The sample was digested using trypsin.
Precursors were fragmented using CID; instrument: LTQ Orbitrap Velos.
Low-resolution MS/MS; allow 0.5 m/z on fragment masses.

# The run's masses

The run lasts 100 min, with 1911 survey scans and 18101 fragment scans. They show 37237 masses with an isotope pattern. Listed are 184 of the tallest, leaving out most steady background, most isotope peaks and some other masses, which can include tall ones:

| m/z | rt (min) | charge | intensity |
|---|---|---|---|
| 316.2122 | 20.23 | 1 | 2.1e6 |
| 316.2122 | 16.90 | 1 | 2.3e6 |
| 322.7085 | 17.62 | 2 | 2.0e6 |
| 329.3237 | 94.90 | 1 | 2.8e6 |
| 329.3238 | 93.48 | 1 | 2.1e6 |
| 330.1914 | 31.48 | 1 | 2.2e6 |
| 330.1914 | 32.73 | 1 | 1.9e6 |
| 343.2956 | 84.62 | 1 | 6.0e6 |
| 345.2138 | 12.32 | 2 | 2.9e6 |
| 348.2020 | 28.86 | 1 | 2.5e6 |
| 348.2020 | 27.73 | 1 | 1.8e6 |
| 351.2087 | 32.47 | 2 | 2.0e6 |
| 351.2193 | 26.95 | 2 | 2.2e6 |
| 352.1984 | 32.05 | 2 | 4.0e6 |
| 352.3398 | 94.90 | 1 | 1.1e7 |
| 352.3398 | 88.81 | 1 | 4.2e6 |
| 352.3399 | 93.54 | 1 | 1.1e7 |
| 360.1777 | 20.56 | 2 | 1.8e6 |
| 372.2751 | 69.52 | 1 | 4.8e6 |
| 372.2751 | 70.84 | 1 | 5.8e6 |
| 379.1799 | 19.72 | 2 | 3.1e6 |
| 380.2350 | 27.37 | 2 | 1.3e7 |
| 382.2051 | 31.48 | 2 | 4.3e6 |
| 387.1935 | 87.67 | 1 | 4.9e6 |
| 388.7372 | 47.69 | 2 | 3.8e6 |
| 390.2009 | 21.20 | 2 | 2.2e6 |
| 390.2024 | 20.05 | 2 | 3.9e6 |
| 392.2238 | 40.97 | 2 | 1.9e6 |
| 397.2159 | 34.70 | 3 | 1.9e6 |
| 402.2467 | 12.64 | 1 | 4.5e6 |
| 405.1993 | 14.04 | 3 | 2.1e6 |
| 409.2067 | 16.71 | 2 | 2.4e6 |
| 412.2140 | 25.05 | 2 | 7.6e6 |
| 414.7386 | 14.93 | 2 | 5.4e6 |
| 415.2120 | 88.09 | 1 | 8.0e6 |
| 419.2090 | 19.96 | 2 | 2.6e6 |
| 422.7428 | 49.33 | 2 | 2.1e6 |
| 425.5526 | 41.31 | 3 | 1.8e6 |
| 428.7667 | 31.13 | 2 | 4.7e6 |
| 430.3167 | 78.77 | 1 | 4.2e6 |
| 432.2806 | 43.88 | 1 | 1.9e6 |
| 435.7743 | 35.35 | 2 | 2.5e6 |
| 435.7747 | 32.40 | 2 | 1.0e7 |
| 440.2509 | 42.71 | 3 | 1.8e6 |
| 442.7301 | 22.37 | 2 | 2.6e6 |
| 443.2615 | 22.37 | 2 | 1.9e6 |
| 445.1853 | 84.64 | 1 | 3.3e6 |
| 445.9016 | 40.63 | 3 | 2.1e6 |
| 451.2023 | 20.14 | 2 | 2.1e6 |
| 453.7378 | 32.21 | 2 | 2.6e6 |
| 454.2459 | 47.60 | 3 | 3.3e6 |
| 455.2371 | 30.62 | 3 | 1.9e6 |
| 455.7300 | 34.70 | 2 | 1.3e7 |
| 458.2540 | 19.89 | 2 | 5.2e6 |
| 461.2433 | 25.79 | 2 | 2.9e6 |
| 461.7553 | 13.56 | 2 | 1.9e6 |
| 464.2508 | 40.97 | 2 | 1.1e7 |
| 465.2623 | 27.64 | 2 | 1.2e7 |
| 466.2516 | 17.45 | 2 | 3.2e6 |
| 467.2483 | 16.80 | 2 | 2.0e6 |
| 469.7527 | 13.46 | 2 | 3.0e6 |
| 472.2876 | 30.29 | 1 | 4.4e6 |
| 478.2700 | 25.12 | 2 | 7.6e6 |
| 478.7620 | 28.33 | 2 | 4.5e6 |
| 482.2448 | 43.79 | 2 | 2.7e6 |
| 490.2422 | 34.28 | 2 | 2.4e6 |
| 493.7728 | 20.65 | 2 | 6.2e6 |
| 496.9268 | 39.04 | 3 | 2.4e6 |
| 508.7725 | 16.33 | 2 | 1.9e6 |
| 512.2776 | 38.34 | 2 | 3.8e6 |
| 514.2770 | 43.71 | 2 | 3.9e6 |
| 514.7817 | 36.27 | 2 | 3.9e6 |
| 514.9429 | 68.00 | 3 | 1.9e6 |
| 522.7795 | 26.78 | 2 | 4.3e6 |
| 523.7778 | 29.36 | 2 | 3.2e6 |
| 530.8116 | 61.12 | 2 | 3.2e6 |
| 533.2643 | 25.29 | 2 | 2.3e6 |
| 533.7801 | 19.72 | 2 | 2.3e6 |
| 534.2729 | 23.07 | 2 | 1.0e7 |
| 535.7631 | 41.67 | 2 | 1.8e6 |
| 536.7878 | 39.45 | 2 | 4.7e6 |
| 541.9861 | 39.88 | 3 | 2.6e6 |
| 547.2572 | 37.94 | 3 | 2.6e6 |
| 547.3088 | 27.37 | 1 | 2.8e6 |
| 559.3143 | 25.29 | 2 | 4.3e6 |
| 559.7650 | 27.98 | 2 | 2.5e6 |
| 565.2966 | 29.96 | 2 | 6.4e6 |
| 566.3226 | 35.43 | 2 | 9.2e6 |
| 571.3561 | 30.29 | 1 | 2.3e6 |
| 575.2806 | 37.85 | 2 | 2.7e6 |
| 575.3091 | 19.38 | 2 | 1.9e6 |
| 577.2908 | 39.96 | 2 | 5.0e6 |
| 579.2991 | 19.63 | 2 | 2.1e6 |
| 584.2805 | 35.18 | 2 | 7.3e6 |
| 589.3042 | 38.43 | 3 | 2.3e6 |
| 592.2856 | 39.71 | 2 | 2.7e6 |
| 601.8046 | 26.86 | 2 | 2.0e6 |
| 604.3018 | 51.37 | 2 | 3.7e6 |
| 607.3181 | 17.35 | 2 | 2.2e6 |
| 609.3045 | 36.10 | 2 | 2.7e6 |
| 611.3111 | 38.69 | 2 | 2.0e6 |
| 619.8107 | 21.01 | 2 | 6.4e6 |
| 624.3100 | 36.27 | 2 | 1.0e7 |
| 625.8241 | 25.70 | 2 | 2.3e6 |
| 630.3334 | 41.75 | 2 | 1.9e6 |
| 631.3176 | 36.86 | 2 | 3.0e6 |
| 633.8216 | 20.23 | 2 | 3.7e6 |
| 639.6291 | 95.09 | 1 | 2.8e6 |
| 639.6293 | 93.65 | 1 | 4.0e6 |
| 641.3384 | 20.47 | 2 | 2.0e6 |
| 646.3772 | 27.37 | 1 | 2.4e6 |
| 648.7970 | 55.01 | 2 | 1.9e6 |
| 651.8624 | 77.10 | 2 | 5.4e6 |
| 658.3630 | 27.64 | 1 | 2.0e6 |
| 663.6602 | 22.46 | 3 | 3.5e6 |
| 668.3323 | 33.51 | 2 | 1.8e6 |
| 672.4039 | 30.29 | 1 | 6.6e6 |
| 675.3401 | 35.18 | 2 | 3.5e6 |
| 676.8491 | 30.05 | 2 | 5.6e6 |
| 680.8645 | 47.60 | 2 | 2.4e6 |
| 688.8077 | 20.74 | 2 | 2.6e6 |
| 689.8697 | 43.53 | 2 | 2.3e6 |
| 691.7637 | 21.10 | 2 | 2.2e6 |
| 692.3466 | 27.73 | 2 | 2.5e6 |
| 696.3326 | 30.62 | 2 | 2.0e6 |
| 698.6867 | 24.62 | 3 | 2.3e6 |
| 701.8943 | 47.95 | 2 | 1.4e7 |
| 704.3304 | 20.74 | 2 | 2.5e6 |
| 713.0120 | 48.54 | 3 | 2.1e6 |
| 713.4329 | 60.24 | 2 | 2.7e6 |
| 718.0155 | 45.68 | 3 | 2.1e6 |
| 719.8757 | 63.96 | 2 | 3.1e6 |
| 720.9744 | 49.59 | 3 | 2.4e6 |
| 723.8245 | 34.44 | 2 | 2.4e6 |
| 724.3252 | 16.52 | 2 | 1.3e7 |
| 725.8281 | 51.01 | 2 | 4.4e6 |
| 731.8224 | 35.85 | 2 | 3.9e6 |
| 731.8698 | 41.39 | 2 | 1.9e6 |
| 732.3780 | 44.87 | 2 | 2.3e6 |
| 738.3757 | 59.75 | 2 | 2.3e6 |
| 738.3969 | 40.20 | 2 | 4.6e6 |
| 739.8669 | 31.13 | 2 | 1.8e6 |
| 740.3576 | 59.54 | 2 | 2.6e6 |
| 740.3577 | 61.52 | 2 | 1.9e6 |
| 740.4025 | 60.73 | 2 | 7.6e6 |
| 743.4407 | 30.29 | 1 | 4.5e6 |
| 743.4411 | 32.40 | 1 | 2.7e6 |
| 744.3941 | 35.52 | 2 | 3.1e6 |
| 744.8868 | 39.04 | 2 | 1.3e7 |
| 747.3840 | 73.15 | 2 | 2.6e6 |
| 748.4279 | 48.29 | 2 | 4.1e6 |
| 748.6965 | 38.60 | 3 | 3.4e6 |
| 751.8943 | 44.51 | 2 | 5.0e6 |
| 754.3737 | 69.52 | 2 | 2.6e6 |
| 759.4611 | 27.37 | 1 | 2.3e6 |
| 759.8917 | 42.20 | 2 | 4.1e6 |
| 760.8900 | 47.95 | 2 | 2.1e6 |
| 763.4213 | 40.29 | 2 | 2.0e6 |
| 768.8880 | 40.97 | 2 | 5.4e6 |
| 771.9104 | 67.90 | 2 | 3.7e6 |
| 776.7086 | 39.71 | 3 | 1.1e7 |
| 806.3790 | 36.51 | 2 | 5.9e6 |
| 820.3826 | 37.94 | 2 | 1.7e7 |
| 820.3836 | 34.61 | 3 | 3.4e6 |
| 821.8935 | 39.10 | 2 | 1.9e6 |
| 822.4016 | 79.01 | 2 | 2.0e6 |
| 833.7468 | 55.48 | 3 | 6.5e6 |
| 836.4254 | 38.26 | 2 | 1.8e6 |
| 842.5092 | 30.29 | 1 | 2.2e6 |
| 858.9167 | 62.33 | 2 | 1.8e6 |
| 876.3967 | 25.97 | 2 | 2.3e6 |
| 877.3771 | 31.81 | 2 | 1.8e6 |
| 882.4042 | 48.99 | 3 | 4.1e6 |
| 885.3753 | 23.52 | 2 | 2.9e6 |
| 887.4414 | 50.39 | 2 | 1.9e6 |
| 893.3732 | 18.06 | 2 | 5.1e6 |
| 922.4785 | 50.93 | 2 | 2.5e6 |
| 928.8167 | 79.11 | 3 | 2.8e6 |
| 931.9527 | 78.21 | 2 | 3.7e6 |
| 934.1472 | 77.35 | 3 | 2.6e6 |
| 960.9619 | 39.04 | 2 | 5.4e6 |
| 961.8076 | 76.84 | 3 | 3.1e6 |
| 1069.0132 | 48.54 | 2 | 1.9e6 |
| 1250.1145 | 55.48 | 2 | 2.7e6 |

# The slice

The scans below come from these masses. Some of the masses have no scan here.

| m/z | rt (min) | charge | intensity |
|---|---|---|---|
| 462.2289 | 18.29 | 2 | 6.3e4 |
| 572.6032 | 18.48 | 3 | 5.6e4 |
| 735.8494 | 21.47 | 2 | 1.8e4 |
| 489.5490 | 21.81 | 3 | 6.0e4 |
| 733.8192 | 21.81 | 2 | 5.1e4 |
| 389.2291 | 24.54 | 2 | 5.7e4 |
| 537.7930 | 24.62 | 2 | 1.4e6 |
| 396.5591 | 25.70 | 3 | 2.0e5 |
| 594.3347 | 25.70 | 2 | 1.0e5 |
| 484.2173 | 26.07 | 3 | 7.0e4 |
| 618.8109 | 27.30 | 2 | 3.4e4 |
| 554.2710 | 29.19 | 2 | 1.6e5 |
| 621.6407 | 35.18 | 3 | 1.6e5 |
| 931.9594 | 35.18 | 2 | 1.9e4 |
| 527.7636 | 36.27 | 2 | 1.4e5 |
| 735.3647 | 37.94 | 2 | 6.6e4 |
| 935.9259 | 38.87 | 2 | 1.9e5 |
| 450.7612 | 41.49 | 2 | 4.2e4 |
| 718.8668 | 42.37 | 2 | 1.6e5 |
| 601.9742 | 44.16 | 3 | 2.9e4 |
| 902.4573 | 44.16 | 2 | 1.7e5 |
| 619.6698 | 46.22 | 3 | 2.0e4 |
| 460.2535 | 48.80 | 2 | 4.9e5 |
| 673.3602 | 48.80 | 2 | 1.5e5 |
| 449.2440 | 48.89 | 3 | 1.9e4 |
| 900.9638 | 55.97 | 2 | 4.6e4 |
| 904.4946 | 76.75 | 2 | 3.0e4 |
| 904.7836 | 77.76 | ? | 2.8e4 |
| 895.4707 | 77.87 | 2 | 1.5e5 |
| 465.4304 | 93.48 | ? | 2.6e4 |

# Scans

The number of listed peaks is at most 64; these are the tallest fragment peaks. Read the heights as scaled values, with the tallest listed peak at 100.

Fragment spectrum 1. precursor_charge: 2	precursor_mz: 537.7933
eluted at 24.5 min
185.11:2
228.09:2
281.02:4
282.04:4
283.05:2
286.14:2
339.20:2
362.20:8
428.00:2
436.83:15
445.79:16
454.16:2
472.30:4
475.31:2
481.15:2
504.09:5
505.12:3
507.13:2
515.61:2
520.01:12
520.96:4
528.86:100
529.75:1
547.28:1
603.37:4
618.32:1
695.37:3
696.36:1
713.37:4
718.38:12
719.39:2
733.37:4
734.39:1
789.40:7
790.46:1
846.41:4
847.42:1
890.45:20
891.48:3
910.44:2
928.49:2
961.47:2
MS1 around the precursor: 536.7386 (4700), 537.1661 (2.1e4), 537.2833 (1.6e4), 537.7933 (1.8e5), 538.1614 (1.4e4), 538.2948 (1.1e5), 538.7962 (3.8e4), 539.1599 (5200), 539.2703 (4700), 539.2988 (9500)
Fragment assignments: 185.11 = b(2), 339.20 = b(4)-H2O, 362.20 = y(3), 436.83 = y(8)-H2O++, 445.79 = y(8)++, 472.30 = b(5), 475.31 = y(4), 528.86 = precursor-H2O++, 603.37 = y(5), 695.37 = b(7)-H2O, 713.37 = b(7), 718.38 = y(6), 719.39 = y(6) M+1, 789.40 = y(7), 790.46 = y(7) M+1, 890.45 = y(8), 891.48 = y(8) M+1, 910.44 = b(9)-H2O, 928.49 = b(9)
Rank 1: LATADQLSQK - 0.99

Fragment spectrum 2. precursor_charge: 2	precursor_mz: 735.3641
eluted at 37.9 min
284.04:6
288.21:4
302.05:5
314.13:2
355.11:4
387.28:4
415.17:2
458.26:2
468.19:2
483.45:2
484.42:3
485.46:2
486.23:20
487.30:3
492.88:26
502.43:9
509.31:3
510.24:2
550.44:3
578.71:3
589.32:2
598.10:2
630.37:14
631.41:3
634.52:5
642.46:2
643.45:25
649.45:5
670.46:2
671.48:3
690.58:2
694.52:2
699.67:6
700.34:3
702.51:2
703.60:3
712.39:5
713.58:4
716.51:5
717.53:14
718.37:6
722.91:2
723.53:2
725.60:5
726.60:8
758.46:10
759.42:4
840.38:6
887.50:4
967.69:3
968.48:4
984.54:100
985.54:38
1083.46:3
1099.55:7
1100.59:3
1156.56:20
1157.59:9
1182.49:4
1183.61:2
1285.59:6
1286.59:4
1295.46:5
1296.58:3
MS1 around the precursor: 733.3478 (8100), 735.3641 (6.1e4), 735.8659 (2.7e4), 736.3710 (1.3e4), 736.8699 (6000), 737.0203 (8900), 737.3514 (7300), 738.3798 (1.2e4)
Fragment assignments: 288.21 = y(2), 314.13 = b(3), 387.28 = y(3), 458.26 = a(5), 468.19 = b(5)-H2O, 486.23 = b(5), 487.30 = b(5) M+1, 492.88 = y(8)++, 502.43 = y(4), 550.44 = y(9)++, 630.37 = y(5), 631.41 = y(5) M+1, 643.45 = y(11)++, 712.39 = b(7), 758.46 = y(6), 759.42 = y(6) M+1, 840.38 = b(8), 887.50 = y(7), 968.48 = b(9), 984.54 = y(8), 985.54 = y(8) M+1, 1083.46 = b(10), 1099.55 = y(9), 1100.59 = y(9) M+1, 1156.56 = y(10), 1157.59 = y(10) M+1, 1182.49 = b(11), 1183.61 = b(11) M+1, 1285.59 = y(11), 1286.59 = y(11) M+1
Rank 1: ALQ[+0.9840]GDPEQQDVIR - 0.99

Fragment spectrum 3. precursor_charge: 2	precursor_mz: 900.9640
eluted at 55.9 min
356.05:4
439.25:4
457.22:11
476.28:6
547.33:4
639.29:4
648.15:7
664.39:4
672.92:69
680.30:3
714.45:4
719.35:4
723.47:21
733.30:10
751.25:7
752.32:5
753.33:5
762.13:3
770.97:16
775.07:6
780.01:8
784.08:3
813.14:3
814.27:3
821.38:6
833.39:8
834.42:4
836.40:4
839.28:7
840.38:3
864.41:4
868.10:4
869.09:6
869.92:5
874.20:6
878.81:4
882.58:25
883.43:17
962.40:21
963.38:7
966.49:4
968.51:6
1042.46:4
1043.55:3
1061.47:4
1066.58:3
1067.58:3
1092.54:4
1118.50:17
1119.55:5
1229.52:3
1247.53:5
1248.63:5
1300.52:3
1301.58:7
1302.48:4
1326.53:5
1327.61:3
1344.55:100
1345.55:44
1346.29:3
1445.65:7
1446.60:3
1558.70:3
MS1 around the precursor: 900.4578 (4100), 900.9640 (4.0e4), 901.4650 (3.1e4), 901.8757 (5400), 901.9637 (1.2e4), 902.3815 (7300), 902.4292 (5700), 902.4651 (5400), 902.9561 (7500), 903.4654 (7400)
Fragment assignments: 356.05 = b(3), 439.25 = b(4)-H2O, 457.22 = b(4), 476.28 = y(4), 547.33 = y(5), 648.15 = y(6), 672.92 = y(13)++, 719.35 = y(7), 723.47 = y(14)++, 770.97 = y(15)-H2O++, 780.01 = y(15)++, 821.38 = b(8)-H2O, 833.39 = y(8), 834.42 = y(8) M+1, 839.28 = b(8), 840.38 = b(8) M+1, 962.40 = y(9), 963.38 = y(9) M+1, 968.51 = b(9), 1061.47 = y(10), 1118.50 = y(11), 1119.55 = y(11) M+1, 1229.52 = y(12)-H2O, 1247.53 = y(12), 1248.63 = y(12) M+1, 1326.53 = y(13)-H2O, 1344.55 = y(13), 1345.55 = y(13) M+1, 1445.65 = y(14), 1446.60 = y(14) M+1, 1558.70 = y(15)
Rank 1: IELTPEGVENATATEVK - 0.99

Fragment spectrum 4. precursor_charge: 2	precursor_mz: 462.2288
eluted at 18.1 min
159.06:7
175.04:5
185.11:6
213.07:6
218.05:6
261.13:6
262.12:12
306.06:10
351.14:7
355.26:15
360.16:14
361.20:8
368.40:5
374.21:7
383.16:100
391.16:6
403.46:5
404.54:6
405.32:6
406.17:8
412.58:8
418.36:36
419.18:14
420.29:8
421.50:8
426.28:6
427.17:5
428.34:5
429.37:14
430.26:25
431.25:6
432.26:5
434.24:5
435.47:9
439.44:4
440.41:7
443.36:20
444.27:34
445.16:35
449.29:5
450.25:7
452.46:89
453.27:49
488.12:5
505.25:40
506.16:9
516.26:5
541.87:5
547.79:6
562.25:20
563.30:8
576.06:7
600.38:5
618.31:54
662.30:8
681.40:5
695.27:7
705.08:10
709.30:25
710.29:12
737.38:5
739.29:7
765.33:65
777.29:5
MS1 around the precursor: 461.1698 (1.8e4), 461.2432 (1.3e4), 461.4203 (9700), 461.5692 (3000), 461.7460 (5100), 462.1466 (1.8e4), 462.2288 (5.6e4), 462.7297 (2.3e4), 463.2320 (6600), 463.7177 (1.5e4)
Fragment assignments: 159.06 = b(2), 262.12 = y(2), 306.06 = b(3), 361.20 = y(3), 383.16 = y(7)++, 391.16 = a(4), 418.36 = y(4), 505.25 = y(5), 600.38 = y(6)-H2O, 618.31 = y(6), 662.30 = b(7), 765.33 = y(7), 777.29 = b(8)
Rank 1: SAM[+15.9949]LSGVDK - 0.99

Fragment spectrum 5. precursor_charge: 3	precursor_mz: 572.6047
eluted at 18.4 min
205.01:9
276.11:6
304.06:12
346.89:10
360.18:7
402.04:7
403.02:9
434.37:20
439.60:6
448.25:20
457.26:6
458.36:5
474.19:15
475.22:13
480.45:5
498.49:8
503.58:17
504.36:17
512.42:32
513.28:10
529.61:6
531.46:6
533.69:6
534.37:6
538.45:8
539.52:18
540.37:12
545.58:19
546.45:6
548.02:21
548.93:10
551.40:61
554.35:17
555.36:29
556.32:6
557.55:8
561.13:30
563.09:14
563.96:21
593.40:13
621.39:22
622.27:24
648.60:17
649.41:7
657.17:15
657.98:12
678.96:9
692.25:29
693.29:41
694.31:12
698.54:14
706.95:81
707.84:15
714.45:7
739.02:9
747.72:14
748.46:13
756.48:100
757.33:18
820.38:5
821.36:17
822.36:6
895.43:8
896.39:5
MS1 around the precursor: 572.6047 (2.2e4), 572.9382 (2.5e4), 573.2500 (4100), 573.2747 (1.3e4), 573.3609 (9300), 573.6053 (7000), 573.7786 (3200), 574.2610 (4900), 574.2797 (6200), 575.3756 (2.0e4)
Fragment assignments: no assignments
Rank 1: no confident match

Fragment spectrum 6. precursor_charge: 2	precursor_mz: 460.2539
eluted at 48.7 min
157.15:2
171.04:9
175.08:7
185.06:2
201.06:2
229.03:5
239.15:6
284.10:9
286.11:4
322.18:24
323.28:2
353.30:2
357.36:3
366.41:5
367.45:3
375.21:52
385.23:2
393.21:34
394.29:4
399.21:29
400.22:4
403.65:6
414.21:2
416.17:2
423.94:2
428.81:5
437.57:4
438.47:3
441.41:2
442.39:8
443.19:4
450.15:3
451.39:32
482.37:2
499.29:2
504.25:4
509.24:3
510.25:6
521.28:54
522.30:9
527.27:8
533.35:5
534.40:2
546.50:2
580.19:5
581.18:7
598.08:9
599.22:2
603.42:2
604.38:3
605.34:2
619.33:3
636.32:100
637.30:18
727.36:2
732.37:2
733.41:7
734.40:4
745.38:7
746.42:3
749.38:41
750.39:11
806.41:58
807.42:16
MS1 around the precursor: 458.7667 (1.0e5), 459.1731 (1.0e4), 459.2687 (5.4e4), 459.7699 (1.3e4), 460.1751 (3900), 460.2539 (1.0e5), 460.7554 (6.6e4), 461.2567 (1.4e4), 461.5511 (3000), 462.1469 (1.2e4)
Fragment assignments: 171.04 = b(2), 175.08 = y(1), 284.10 = b(3), 322.18 = y(2), 375.21 = y(3)-H2O or y(6)++, 393.21 = y(3), 394.29 = y(3) M+1, 399.21 = b(4), 400.22 = b(4) M+1, 403.65 = y(7)++, 451.39 = precursor-H2O++, 504.25 = y(4)-NH3, 509.24 = b(5)-H2O, 510.25 = b(5)-NH3, 521.28 = y(4), 522.30 = y(4) M+1, 527.27 = b(5), 581.18 = b(6)-NH3, 619.33 = y(5)-NH3, 636.32 = y(5), 637.30 = y(5) M+1, 727.36 = b(7)-H2O, 745.38 = b(7), 746.42 = b(7) M+1, 749.38 = y(6), 750.39 = y(6) M+1, 806.41 = y(7), 807.42 = y(7) M+1
Rank 1: LGLDQAFR - 0.99

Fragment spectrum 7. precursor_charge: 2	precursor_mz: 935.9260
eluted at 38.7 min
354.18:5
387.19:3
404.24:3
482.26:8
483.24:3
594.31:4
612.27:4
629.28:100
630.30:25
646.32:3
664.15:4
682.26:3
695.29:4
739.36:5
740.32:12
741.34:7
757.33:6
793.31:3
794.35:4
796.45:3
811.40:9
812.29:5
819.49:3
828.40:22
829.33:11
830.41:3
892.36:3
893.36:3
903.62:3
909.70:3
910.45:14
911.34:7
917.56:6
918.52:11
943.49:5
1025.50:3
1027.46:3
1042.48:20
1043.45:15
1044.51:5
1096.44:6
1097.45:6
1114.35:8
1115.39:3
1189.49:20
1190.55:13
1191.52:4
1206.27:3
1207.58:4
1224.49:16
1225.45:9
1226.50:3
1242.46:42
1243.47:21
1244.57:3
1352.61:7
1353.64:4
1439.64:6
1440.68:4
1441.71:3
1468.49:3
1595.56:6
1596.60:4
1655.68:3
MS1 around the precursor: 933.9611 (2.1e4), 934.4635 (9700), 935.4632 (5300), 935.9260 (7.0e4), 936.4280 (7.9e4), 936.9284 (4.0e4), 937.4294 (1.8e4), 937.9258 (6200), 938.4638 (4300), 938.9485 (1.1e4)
Fragment assignments: 387.19 = y(3)-NH3, 612.27 = y(5)-NH3, 629.28 = y(5), 630.30 = y(5) M+1, 664.15 = b(6)-H2O, 682.26 = b(6), 739.36 = y(6)-H2O, 740.32 = y(6)-NH3, 741.34 = y(6)-NH3 M+1, 757.33 = y(6), 811.40 = y(7)-NH3 or b(7)-H2O, 828.40 = y(7), 829.33 = b(7), 830.41 = b(7) M+1, 892.36 = y(15)++, 910.45 = b(8)-H2O, 943.49 = y(8), 1042.48 = y(9), 1096.44 = b(10)-H2O, 1114.35 = b(10), 1115.39 = b(10) M+1, 1189.49 = y(10), 1190.55 = y(10) M+1, 1224.49 = b(11)-H2O, 1242.46 = b(11), 1243.47 = b(11) M+1, 1352.61 = y(11), 1353.64 = y(11) M+1, 1595.56 = b(14), 1596.60 = b(14) M+1, 1655.68 = y(14)
Rank 1: SQSESYFVDAQPQQKE - 0.99

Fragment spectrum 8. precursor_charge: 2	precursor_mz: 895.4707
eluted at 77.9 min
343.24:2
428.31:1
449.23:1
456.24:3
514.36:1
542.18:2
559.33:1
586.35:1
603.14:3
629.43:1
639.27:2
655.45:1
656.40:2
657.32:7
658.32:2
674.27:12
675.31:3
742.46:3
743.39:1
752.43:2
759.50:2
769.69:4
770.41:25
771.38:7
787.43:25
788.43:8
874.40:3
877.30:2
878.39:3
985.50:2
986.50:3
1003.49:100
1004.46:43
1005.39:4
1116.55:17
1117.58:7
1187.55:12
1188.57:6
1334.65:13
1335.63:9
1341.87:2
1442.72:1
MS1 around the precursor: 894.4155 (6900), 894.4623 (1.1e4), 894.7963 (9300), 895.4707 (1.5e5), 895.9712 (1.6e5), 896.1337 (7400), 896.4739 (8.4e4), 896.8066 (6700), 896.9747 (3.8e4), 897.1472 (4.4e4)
Fragment assignments: 343.24 = b(3), 449.23 = y(4), 456.24 = b(4), 603.14 = b(5), 656.40 = b(6)-H2O, 657.32 = b(6)-NH3, 658.32 = b(6)-NH3 M+1, 674.27 = b(6), 675.31 = b(6) M+1, 759.50 = a(7), 770.41 = b(7)-NH3, 771.38 = b(7)-NH3 M+1, 787.43 = b(7), 986.50 = y(9)-NH3, 1003.49 = y(9), 1004.46 = y(9) M+1, 1116.55 = y(10), 1117.58 = y(10) M+1, 1187.55 = y(11), 1188.57 = y(11) M+1, 1334.65 = y(12), 1335.63 = y(12) M+1, 1442.72 = b(13)
Rank 1: DLNIFAIPTNELTSNK - 0.99

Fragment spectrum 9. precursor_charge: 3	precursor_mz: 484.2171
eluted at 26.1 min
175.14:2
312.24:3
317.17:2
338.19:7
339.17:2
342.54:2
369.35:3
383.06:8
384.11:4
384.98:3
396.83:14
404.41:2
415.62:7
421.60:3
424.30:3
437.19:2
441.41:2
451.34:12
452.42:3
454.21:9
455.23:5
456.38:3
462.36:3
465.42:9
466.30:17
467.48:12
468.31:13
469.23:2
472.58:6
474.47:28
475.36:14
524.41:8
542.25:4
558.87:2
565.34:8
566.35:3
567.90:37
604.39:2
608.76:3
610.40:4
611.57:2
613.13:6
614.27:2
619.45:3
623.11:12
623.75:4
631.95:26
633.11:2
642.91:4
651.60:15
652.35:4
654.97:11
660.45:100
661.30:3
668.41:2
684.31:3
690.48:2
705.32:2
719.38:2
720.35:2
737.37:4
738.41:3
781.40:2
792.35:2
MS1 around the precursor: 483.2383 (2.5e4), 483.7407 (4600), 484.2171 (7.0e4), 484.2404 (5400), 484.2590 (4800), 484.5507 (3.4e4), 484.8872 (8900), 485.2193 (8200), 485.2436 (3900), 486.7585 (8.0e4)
Fragment assignments: 175.14 = y(1), 317.17 = b(3), 424.30 = y(7)++, 542.25 = y(4), 567.90 = y(10)++, 604.39 = b(6), 613.13 = y(5), 614.27 = y(5) M+1, 631.95 = y(11)++, 660.45 = y(12)++, 684.31 = y(6)
Rank 1: MGQSLSYAADDHR - 0.99

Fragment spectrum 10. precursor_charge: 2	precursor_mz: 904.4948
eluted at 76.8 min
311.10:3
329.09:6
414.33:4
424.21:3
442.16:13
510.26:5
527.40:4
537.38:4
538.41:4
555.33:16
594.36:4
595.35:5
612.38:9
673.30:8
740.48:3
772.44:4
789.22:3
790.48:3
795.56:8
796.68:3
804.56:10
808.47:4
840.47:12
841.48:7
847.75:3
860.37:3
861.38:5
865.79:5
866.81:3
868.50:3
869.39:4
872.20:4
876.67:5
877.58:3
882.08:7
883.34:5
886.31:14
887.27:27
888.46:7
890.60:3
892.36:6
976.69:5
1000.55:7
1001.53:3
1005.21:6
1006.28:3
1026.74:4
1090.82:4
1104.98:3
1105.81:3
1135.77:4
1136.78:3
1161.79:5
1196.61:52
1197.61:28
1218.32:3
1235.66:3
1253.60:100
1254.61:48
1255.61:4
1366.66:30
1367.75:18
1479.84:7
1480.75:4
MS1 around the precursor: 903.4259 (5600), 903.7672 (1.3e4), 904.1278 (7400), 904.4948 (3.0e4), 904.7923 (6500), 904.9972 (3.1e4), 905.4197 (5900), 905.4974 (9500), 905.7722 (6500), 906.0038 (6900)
Fragment assignments: 311.10 = b(3)-H2O, 329.09 = b(3), 414.33 = a(4), 424.21 = b(4)-H2O, 442.16 = b(4), 510.26 = y(4), 527.40 = a(5), 537.38 = b(5)-H2O, 538.41 = b(5)-NH3, 555.33 = b(5), 594.36 = b(6)-H2O, 595.35 = b(6)-NH3, 612.38 = b(6), 673.30 = y(5), 740.48 = y(13)++, 772.44 = y(6), 790.48 = b(8)-H2O, 804.56 = y(14)++, 808.47 = b(8), 869.39 = y(7)-H2O, 887.27 = y(7), 888.46 = y(7) M+1, 1000.55 = y(8), 1001.53 = y(8) M+1, 1135.77 = b(11), 1136.78 = b(11) M+1, 1196.61 = y(10), 1197.61 = y(10) M+1, 1235.66 = y(11)-H2O, 1253.60 = y(11), 1254.61 = y(11) M+1, 1366.66 = y(12), 1367.75 = y(12) M+1, 1479.84 = y(13), 1480.75 = y(13) M+1
Rank 1: ISQIIGPVIDVYFDTK - 0.99

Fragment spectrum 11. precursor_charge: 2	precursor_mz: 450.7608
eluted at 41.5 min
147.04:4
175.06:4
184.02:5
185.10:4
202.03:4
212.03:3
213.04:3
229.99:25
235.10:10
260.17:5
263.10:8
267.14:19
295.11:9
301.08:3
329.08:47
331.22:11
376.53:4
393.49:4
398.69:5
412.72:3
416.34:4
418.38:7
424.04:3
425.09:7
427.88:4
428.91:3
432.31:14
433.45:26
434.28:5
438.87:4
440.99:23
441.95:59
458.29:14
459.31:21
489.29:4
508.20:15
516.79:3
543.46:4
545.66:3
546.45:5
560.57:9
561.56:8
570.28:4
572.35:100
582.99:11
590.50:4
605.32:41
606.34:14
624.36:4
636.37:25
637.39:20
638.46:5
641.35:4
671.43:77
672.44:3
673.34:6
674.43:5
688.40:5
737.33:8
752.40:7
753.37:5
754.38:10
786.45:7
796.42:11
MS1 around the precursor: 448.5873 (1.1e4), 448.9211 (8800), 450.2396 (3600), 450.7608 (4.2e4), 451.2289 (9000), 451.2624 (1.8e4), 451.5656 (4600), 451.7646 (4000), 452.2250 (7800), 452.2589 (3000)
Fragment assignments: 147.04 = y(1), 202.03 = a(2), 212.03 = b(2)-H2O, 229.99 = b(2), 260.17 = y(2), 301.08 = a(3), 329.08 = b(3), 331.22 = y(3), 425.09 = b(4)-NH3, 441.95 = precursor-H2O++, 459.31 = y(4), 570.28 = b(5), 572.35 = y(5), 624.36 = b(6)-NH3, 641.35 = b(6), 671.43 = y(6), 672.44 = y(6) M+1, 737.33 = b(7)-NH3, 754.38 = b(7), 786.45 = y(7)
Rank 1: NDVLQALK - 0.99

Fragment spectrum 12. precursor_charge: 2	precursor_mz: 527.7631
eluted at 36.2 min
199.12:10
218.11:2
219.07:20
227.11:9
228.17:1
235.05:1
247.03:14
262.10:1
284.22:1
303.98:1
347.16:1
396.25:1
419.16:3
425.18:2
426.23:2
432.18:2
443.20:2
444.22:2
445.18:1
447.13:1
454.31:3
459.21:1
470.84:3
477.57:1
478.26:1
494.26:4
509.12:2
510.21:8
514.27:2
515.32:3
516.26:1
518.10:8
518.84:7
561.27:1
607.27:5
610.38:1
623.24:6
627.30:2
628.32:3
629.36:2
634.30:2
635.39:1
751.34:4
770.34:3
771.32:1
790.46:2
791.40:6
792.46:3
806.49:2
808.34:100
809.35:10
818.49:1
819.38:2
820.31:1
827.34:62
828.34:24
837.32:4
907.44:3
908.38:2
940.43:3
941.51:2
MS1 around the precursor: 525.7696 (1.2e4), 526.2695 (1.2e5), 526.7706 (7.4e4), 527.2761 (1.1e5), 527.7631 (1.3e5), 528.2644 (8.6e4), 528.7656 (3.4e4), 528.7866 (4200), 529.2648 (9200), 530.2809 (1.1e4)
Fragment assignments: 218.11 = y(2), 219.07 = a(2), 247.03 = b(2), 454.31 = y(8)++, 494.26 = y(4), 518.84 = precursor-H2O++, 623.24 = y(5), 751.34 = y(6), 791.40 = y(7)-NH3, 792.46 = y(7)-NH3 M+1, 808.34 = y(7), 809.35 = y(7) M+1, 837.32 = b(7), 907.44 = y(8), 908.38 = b(8)
Rank 1: FVGQEFEAK - 0.99

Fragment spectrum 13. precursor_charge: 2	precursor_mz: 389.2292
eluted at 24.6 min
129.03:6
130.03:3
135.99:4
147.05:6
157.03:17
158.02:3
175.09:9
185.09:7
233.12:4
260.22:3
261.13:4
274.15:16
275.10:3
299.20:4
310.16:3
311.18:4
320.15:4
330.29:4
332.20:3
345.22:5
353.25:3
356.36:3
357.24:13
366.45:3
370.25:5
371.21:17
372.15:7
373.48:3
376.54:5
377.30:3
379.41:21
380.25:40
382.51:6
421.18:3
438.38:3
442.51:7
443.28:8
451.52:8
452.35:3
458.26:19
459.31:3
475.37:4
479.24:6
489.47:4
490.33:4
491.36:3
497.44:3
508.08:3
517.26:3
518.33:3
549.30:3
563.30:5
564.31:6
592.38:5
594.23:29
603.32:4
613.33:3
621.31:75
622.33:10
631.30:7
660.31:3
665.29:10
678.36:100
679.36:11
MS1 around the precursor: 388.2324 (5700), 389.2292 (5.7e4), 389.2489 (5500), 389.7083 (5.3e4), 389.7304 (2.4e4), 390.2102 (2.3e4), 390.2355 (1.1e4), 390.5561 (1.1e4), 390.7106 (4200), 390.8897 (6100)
Fragment assignments: 135.99 = immonium Y, 147.05 = y(1), 157.03 = b(2), 260.22 = y(2), 320.15 = b(3), 357.24 = y(3), 380.25 = precursor-H2O++, 421.18 = b(4), 458.26 = y(4), 459.31 = y(4) M+1, 613.33 = b(6)-H2O, 621.31 = y(5), 622.33 = y(5) M+1, 631.30 = b(6), 660.31 = y(6)-H2O, 678.36 = y(6), 679.36 = y(6) M+1
Rank 1: VGYTPIK - 0.99

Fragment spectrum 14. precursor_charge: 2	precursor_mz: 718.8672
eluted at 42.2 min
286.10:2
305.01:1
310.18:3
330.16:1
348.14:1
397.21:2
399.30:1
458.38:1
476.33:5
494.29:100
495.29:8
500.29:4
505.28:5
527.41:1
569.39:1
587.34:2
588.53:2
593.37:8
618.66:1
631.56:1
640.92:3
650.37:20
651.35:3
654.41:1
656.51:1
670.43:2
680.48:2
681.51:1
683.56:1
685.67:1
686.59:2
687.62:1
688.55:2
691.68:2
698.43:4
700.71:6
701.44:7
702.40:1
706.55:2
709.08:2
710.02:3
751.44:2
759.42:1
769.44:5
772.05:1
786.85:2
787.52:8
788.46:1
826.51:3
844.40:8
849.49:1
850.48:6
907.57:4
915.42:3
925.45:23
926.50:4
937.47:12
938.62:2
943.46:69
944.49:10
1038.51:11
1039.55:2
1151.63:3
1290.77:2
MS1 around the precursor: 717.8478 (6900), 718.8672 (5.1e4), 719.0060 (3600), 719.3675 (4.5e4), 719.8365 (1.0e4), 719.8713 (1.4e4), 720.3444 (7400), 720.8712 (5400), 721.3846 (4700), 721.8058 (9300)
Fragment assignments: 310.18 = y(2), 397.21 = y(3), 476.33 = y(4)-H2O, 494.29 = y(4), 495.29 = y(4) M+1, 500.29 = b(5), 587.34 = b(6), 593.37 = y(5), 640.92 = y(12)++, 650.37 = y(6), 651.35 = y(6) M+1, 698.43 = b(7)-H2O, 710.02 = precursor-H2O++, 769.44 = b(8)-H2O, 787.52 = b(8), 788.46 = b(8) M+1, 826.51 = b(9)-H2O, 844.40 = b(9), 850.48 = y(8), 915.42 = a(10), 925.45 = b(10)-H2O, 937.47 = y(9), 938.62 = y(9) M+1, 943.46 = b(10), 944.49 = b(10) M+1, 1038.51 = y(10), 1039.55 = y(10) M+1, 1151.63 = y(11), 1290.77 = b(13)
Rank 1: GVEITSEAGVPSYK - 0.99

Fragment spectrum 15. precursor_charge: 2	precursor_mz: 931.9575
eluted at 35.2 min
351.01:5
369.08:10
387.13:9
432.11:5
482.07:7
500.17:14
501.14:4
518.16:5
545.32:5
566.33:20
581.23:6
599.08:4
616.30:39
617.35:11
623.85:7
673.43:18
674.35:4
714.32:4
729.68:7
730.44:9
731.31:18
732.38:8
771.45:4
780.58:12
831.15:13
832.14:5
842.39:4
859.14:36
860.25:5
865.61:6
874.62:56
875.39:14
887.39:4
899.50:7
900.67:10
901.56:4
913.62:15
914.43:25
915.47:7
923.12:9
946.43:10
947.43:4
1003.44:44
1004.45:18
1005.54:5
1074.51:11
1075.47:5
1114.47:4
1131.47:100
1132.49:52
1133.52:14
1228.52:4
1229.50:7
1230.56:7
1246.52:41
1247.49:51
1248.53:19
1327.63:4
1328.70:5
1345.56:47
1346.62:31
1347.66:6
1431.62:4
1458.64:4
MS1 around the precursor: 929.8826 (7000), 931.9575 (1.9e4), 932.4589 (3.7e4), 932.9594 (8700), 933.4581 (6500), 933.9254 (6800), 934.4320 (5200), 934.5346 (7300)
Fragment assignments: 387.13 = b(4)-H2O, 432.11 = y(3), 500.17 = b(5)-H2O, 518.16 = b(5), 545.32 = y(4), 566.33 = y(11)++, 616.30 = y(5), 623.85 = y(12)++, 673.43 = y(13)++, 731.31 = y(6), 780.58 = y(15)++ or b(16)++, 831.15 = y(16)++, 874.62 = y(17)++, 923.12 = precursor-H2O++, 946.43 = y(8), 947.43 = y(8) M+1, 1003.44 = y(9), 1074.51 = y(10), 1075.47 = y(10) M+1, 1131.47 = y(11), 1228.52 = y(12)-H2O, 1246.52 = y(12), 1247.49 = b(13), 1248.53 = b(13) M+1, 1327.63 = y(13)-H2O, 1345.56 = y(13), 1346.62 = y(13) M+1, 1431.62 = b(15), 1458.64 = y(14)
Rank 1: DSTTIVDGAGSKDAIQER - 0.99

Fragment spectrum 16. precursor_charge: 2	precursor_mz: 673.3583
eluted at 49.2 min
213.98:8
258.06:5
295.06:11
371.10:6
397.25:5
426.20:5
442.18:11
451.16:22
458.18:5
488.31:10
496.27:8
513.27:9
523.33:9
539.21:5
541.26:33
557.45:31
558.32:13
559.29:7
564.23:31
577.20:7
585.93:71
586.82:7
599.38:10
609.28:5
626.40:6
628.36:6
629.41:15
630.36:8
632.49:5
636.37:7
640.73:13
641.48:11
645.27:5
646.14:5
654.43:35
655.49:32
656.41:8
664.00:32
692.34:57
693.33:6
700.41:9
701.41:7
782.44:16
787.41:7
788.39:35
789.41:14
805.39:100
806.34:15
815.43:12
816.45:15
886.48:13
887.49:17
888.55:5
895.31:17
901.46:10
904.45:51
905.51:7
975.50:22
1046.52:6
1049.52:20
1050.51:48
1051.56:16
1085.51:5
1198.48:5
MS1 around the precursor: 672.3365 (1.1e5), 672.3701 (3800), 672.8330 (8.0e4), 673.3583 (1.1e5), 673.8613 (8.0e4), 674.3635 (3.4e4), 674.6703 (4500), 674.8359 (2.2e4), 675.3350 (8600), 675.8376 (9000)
Fragment assignments: 371.10 = b(4), 442.18 = b(5), 451.16 = y(3), 488.31 = y(8)++, 513.27 = a(6), 523.33 = b(6)-H2O, 541.26 = b(6), 564.23 = y(4), 626.40 = a(7), 636.37 = b(7)-H2O, 654.43 = b(7), 664.00 = precursor-H2O++, 692.34 = y(5), 693.33 = y(5) M+1, 782.44 = b(8), 787.41 = y(6)-H2O, 788.39 = y(6)-NH3, 789.41 = y(6)-NH3 M+1, 805.39 = y(6), 806.34 = y(6) M+1, 886.48 = y(7)-H2O, 887.49 = y(7)-NH3, 888.55 = y(7)-NH3 M+1, 904.45 = y(7), 905.51 = y(7) M+1, 975.50 = y(8), 1046.52 = y(9)
Rank 1: LGEAAVLQIM[+15.9949]ER - 0.99

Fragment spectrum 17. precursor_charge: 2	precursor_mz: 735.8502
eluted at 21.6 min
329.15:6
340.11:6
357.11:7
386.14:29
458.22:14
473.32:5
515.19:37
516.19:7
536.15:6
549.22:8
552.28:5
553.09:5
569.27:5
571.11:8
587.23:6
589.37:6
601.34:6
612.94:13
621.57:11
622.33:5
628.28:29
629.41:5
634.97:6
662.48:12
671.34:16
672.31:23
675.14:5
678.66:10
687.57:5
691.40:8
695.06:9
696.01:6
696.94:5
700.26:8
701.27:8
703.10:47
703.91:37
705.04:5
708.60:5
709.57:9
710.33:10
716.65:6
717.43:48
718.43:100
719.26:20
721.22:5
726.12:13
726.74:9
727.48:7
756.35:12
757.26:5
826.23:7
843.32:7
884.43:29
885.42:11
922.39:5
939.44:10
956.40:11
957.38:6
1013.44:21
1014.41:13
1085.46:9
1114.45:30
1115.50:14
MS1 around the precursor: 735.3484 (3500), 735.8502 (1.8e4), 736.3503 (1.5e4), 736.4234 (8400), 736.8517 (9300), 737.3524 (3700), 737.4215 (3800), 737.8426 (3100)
Fragment assignments: 340.11 = b(3)-NH3, 357.11 = b(3), 386.14 = y(4), 458.22 = b(4), 515.19 = y(5), 516.19 = y(5) M+1, 569.27 = b(5)-H2O, 587.23 = b(5), 612.94 = y(11)-H2O++, 628.28 = y(6), 629.41 = y(6) M+1, 726.74 = precursor-H2O++, 756.35 = y(7), 757.26 = y(7) M+1, 826.23 = b(7)-NH3, 843.32 = b(7), 884.43 = y(8), 885.42 = y(8) M+1, 939.44 = b(8)-NH3, 956.40 = b(8), 957.38 = b(8) M+1, 1013.44 = y(9), 1014.41 = y(9) M+1, 1085.46 = b(9), 1114.45 = y(10), 1115.50 = y(10) M+1
Rank 1: NNQTEQQIEGGPR - 0.99

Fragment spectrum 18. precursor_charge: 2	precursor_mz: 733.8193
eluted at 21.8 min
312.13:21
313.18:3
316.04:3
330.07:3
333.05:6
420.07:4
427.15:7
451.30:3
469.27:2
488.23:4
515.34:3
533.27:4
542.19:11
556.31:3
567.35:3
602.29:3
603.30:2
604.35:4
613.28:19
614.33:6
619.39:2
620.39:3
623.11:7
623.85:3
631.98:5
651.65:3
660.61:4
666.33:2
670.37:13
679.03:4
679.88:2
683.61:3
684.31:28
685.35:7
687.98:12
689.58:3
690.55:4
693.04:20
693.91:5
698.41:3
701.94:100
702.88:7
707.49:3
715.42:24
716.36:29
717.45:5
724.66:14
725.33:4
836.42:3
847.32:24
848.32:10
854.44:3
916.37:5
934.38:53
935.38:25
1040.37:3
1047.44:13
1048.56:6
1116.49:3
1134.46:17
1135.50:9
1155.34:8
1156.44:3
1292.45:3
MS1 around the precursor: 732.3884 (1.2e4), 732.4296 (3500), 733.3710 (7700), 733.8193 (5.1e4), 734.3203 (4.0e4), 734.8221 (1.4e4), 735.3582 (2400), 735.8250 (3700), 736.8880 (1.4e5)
Against scan 9, this peptide measures about 15.99 Da heavier. Recurring here: scan 9's y(4), y(5) and y(6). Shifted by that mass: that scan's b(3) to 333.05.
Fragment assignments: 312.13 = y(2), 316.04 = b(3)-NH3, 333.05 = b(3), 420.07 = b(4), 427.15 = y(3), 533.27 = b(5), 542.19 = y(4), 602.29 = b(6)-H2O, 613.28 = y(5), 614.33 = y(5) M+1, 666.33 = y(6)-H2O, 684.31 = y(6), 685.35 = y(6) M+1, 724.66 = precursor-H2O++, 847.32 = y(7), 848.32 = y(7) M+1, 854.44 = b(8), 916.37 = y(8)-H2O, 934.38 = y(8), 935.38 = y(8) M+1, 1040.37 = b(10), 1047.44 = y(9), 1048.56 = y(9) M+1, 1116.49 = y(10)-H2O, 1134.46 = y(10), 1135.50 = y(10) M+1, 1155.34 = b(11), 1156.44 = b(11) M+1, 1292.45 = b(12)
Rank 1: M[+15.9949]GQSLSYAADDHR - 0.99

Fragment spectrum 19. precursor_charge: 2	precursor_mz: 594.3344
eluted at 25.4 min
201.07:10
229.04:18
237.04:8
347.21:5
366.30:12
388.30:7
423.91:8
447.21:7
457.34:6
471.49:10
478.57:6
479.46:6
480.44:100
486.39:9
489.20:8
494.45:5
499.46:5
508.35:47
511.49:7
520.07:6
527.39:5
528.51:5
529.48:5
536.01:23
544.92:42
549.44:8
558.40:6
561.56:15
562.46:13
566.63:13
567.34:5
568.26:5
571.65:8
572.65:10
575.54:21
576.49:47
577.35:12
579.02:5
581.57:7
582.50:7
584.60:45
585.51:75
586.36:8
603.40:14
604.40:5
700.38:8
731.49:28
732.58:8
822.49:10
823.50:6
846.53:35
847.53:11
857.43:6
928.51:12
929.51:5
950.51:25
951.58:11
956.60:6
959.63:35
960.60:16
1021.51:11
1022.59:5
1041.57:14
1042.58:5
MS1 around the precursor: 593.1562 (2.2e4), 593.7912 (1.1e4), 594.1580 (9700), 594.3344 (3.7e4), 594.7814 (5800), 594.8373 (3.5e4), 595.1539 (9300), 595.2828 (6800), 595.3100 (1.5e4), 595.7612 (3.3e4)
Fragment assignments: 201.07 = a(2), 229.04 = b(2), 366.30 = y(7)++, 388.30 = y(4), 423.91 = y(8)++, 457.34 = b(4), 480.44 = y(9)++, 489.20 = y(5), 536.01 = y(10)-H2O++, 544.92 = y(10)++, 567.34 = b(5)-H2O, 568.26 = b(5)-NH3, 585.51 = precursor-H2O++, 603.40 = y(6), 604.40 = y(6) M+1, 731.49 = y(7), 732.58 = y(7) M+1, 846.53 = y(8), 847.53 = y(8) M+1, 857.43 = b(8), 928.51 = b(9), 929.51 = b(9) M+1, 959.63 = y(9), 960.60 = y(9) M+1, 1041.57 = b(10), 1042.58 = b(10) M+1
Rank 1: VEIDKNTGAIK - 0.99

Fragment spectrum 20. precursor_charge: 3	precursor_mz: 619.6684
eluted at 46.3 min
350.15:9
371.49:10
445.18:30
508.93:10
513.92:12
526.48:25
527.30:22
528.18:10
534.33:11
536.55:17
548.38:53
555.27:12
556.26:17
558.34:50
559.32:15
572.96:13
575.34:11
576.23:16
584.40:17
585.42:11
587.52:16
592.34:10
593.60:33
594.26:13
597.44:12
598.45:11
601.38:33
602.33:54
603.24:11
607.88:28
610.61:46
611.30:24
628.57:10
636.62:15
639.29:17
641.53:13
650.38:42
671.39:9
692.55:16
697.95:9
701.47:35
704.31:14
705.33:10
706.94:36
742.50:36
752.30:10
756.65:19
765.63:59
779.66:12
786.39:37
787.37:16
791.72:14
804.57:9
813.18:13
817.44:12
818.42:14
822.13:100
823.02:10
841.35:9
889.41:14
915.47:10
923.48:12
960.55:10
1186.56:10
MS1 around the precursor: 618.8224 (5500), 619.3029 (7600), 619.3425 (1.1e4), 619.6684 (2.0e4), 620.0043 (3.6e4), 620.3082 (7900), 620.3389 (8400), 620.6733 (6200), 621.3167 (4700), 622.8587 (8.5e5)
Fragment assignments: 445.18 = y(4), 508.93 = y(9)++, 536.55 = b(9)++, 548.38 = y(14)+++, 558.34 = y(5), 559.32 = y(5) M+1, 572.96 = y(10)++, 593.60 = b(10)++, 650.38 = b(11)++, 671.39 = y(6), 697.95 = b(12)-H2O++, 701.47 = y(12)++, 706.94 = b(12)++, 742.50 = b(13)++, 765.63 = y(13)++, 786.39 = y(7), 787.37 = y(7) M+1, 791.72 = b(14)++, 822.13 = y(14)++, 841.35 = b(7), 915.47 = y(8), 1186.56 = b(10)
Rank 1: DVLQEQKTEDIIAVQK - 0.99

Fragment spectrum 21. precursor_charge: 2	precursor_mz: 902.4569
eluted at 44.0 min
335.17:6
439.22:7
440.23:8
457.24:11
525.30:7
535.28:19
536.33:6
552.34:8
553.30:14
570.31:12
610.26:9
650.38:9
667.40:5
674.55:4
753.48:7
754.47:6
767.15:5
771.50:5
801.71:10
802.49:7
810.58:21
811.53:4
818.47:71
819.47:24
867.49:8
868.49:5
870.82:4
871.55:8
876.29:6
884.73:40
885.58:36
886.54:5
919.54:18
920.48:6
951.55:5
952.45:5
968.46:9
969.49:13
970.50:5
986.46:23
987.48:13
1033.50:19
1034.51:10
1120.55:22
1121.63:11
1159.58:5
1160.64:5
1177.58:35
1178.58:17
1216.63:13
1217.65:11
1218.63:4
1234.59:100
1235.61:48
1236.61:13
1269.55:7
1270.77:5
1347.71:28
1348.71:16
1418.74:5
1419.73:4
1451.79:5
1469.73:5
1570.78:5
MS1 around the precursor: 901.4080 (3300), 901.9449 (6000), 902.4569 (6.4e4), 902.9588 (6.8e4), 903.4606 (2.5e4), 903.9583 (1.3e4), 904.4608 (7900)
Fragment assignments: 335.17 = y(3), 439.22 = b(5)-H2O, 440.23 = b(5)-NH3, 457.24 = b(5), 535.28 = y(5), 536.33 = y(5) M+1, 552.34 = b(6)-H2O, 553.30 = b(6)-NH3, 570.31 = b(6), 610.26 = b(7)-NH3, 650.38 = y(6), 667.40 = b(8)-NH3, 674.55 = y(14)++, 753.48 = b(9)-H2O, 771.50 = b(9), 810.58 = y(17)++, 818.47 = y(8), 819.47 = y(8) M+1, 919.54 = y(9), 920.48 = y(9) M+1, 968.46 = b(11)-H2O, 969.49 = b(11)-NH3, 970.50 = b(11)-NH3 M+1, 986.46 = b(11), 987.48 = b(11) M+1, 1033.50 = y(10), 1034.51 = y(10) M+1, 1120.55 = y(11), 1121.63 = y(11) M+1, 1159.58 = y(12)-H2O, 1160.64 = y(12)-NH3, 1177.58 = y(12), 1178.58 = y(12) M+1, 1216.63 = y(13)-H2O, 1217.65 = y(13)-H2O M+1, 1234.59 = y(13), 1235.61 = y(13) M+1, 1269.55 = b(14), 1347.71 = y(14), 1348.71 = y(14) M+1, 1418.74 = y(15), 1419.73 = y(15) M+1, 1451.79 = b(16)-H2O, 1469.73 = b(16), 1570.78 = b(17)
Rank 1: ALSNALGGSNTPADSLTSK - 0.99

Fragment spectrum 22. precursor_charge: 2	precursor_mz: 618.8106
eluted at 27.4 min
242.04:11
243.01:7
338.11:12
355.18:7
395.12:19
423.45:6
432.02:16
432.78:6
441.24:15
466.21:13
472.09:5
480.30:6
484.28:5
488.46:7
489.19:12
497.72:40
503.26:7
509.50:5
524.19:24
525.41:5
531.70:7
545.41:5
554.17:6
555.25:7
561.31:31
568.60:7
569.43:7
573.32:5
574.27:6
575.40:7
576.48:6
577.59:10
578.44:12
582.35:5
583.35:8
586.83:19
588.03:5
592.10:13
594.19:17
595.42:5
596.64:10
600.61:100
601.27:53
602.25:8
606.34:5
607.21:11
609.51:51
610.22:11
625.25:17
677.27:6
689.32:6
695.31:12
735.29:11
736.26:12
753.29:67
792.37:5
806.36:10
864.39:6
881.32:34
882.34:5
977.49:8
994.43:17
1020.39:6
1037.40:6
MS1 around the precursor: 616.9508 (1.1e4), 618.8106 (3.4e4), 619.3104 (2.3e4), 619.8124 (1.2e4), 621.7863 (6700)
Fragment assignments: 338.11 = b(3)-H2O, 395.12 = y(3), 441.24 = y(7)++, 466.21 = b(4)-H2O, 484.28 = b(4), 497.72 = y(8)++, 524.19 = y(4), 594.19 = b(5)-H2O, 607.21 = y(5)-H2O, 609.51 = precursor-H2O++, 625.25 = y(5), 695.31 = b(6)-H2O, 735.29 = y(6)-H2O, 736.26 = y(6)-NH3, 753.29 = y(6), 864.39 = y(7)-NH3, 881.32 = y(7), 882.34 = y(7) M+1, 977.49 = y(8)-NH3, 994.43 = y(8)
Rank 1: ELLQQTETM[+15.9949]K - 0.99

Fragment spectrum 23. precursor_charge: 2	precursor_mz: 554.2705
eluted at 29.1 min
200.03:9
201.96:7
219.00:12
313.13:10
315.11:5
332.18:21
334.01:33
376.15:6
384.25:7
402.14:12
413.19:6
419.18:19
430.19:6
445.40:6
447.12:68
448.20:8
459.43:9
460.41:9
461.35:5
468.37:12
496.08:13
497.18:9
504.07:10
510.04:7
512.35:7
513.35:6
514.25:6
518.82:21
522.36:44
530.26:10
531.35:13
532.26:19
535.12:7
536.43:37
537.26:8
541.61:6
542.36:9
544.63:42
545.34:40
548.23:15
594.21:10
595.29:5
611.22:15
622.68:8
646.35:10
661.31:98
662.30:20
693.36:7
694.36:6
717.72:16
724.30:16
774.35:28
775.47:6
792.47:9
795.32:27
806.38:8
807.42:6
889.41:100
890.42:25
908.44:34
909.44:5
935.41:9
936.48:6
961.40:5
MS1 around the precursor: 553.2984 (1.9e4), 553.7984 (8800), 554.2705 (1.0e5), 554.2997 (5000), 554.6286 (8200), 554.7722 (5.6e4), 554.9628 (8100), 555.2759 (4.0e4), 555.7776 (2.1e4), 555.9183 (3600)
Fragment assignments: 200.03 = y(2)-H2O, 201.96 = b(2)-NH3, 219.00 = b(2), 315.11 = y(3)-NH3, 332.18 = y(3), 334.01 = b(3), 419.18 = a(4), 430.19 = y(4)-NH3, 445.40 = y(8)++, 447.12 = b(4) or y(4), 518.82 = y(9)++, 530.26 = y(5)-H2O, 532.26 = a(5), 545.34 = precursor-H2O++, 548.23 = y(5), 661.31 = y(6), 662.30 = y(6) M+1, 774.35 = y(7), 775.47 = y(7) M+1, 889.41 = y(8), 961.40 = b(9)
Rank 1: AM[+15.9949]DLITDNAK - 0.99

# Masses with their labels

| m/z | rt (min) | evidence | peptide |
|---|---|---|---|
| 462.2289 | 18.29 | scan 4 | SAM[+15.9949]LSGVDK |
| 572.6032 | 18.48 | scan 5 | unassigned |
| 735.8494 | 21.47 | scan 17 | NNQTEQQIEGGPR |
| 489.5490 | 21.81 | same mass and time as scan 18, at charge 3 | M[+15.9949]GQSLSYAADDHR |
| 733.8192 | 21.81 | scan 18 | M[+15.9949]GQSLSYAADDHR |
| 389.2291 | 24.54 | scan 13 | VGYTPIK |
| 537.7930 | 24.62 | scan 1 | LATADQLSQK |
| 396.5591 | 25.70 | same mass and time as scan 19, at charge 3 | VEIDKNTGAIK |
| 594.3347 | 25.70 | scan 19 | VEIDKNTGAIK |
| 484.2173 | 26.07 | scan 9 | MGQSLSYAADDHR |
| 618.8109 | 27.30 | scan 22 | ELLQQTETM[+15.9949]K |
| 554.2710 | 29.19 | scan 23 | AM[+15.9949]DLITDNAK |
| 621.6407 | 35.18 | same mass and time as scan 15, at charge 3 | DSTTIVDGAGSKDAIQER |
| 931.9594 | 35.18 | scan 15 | DSTTIVDGAGSKDAIQER |
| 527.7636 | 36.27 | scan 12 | FVGQEFEAK |
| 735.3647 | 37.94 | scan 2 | ALQ[+0.9840]GDPEQQDVIR |
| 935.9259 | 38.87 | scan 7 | SQSESYFVDAQPQQKE |
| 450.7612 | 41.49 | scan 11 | NDVLQALK |
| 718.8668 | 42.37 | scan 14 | GVEITSEAGVPSYK |
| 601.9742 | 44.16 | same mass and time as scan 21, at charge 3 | ALSNALGGSNTPADSLTSK |
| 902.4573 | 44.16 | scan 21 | ALSNALGGSNTPADSLTSK |
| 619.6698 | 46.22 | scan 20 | DVLQEQKTEDIIAVQK |
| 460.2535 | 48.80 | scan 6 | LGLDQAFR |
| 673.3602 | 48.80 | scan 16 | LGEAAVLQIM[+15.9949]ER |
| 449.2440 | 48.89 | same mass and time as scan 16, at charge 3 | LGEAAVLQIM[+15.9949]ER |
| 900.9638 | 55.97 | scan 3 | IELTPEGVENATATEVK |
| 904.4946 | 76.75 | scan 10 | ISQIIGPVIDVYFDTK |
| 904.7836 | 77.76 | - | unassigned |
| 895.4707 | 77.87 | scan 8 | DLNIFAIPTNELTSNK |
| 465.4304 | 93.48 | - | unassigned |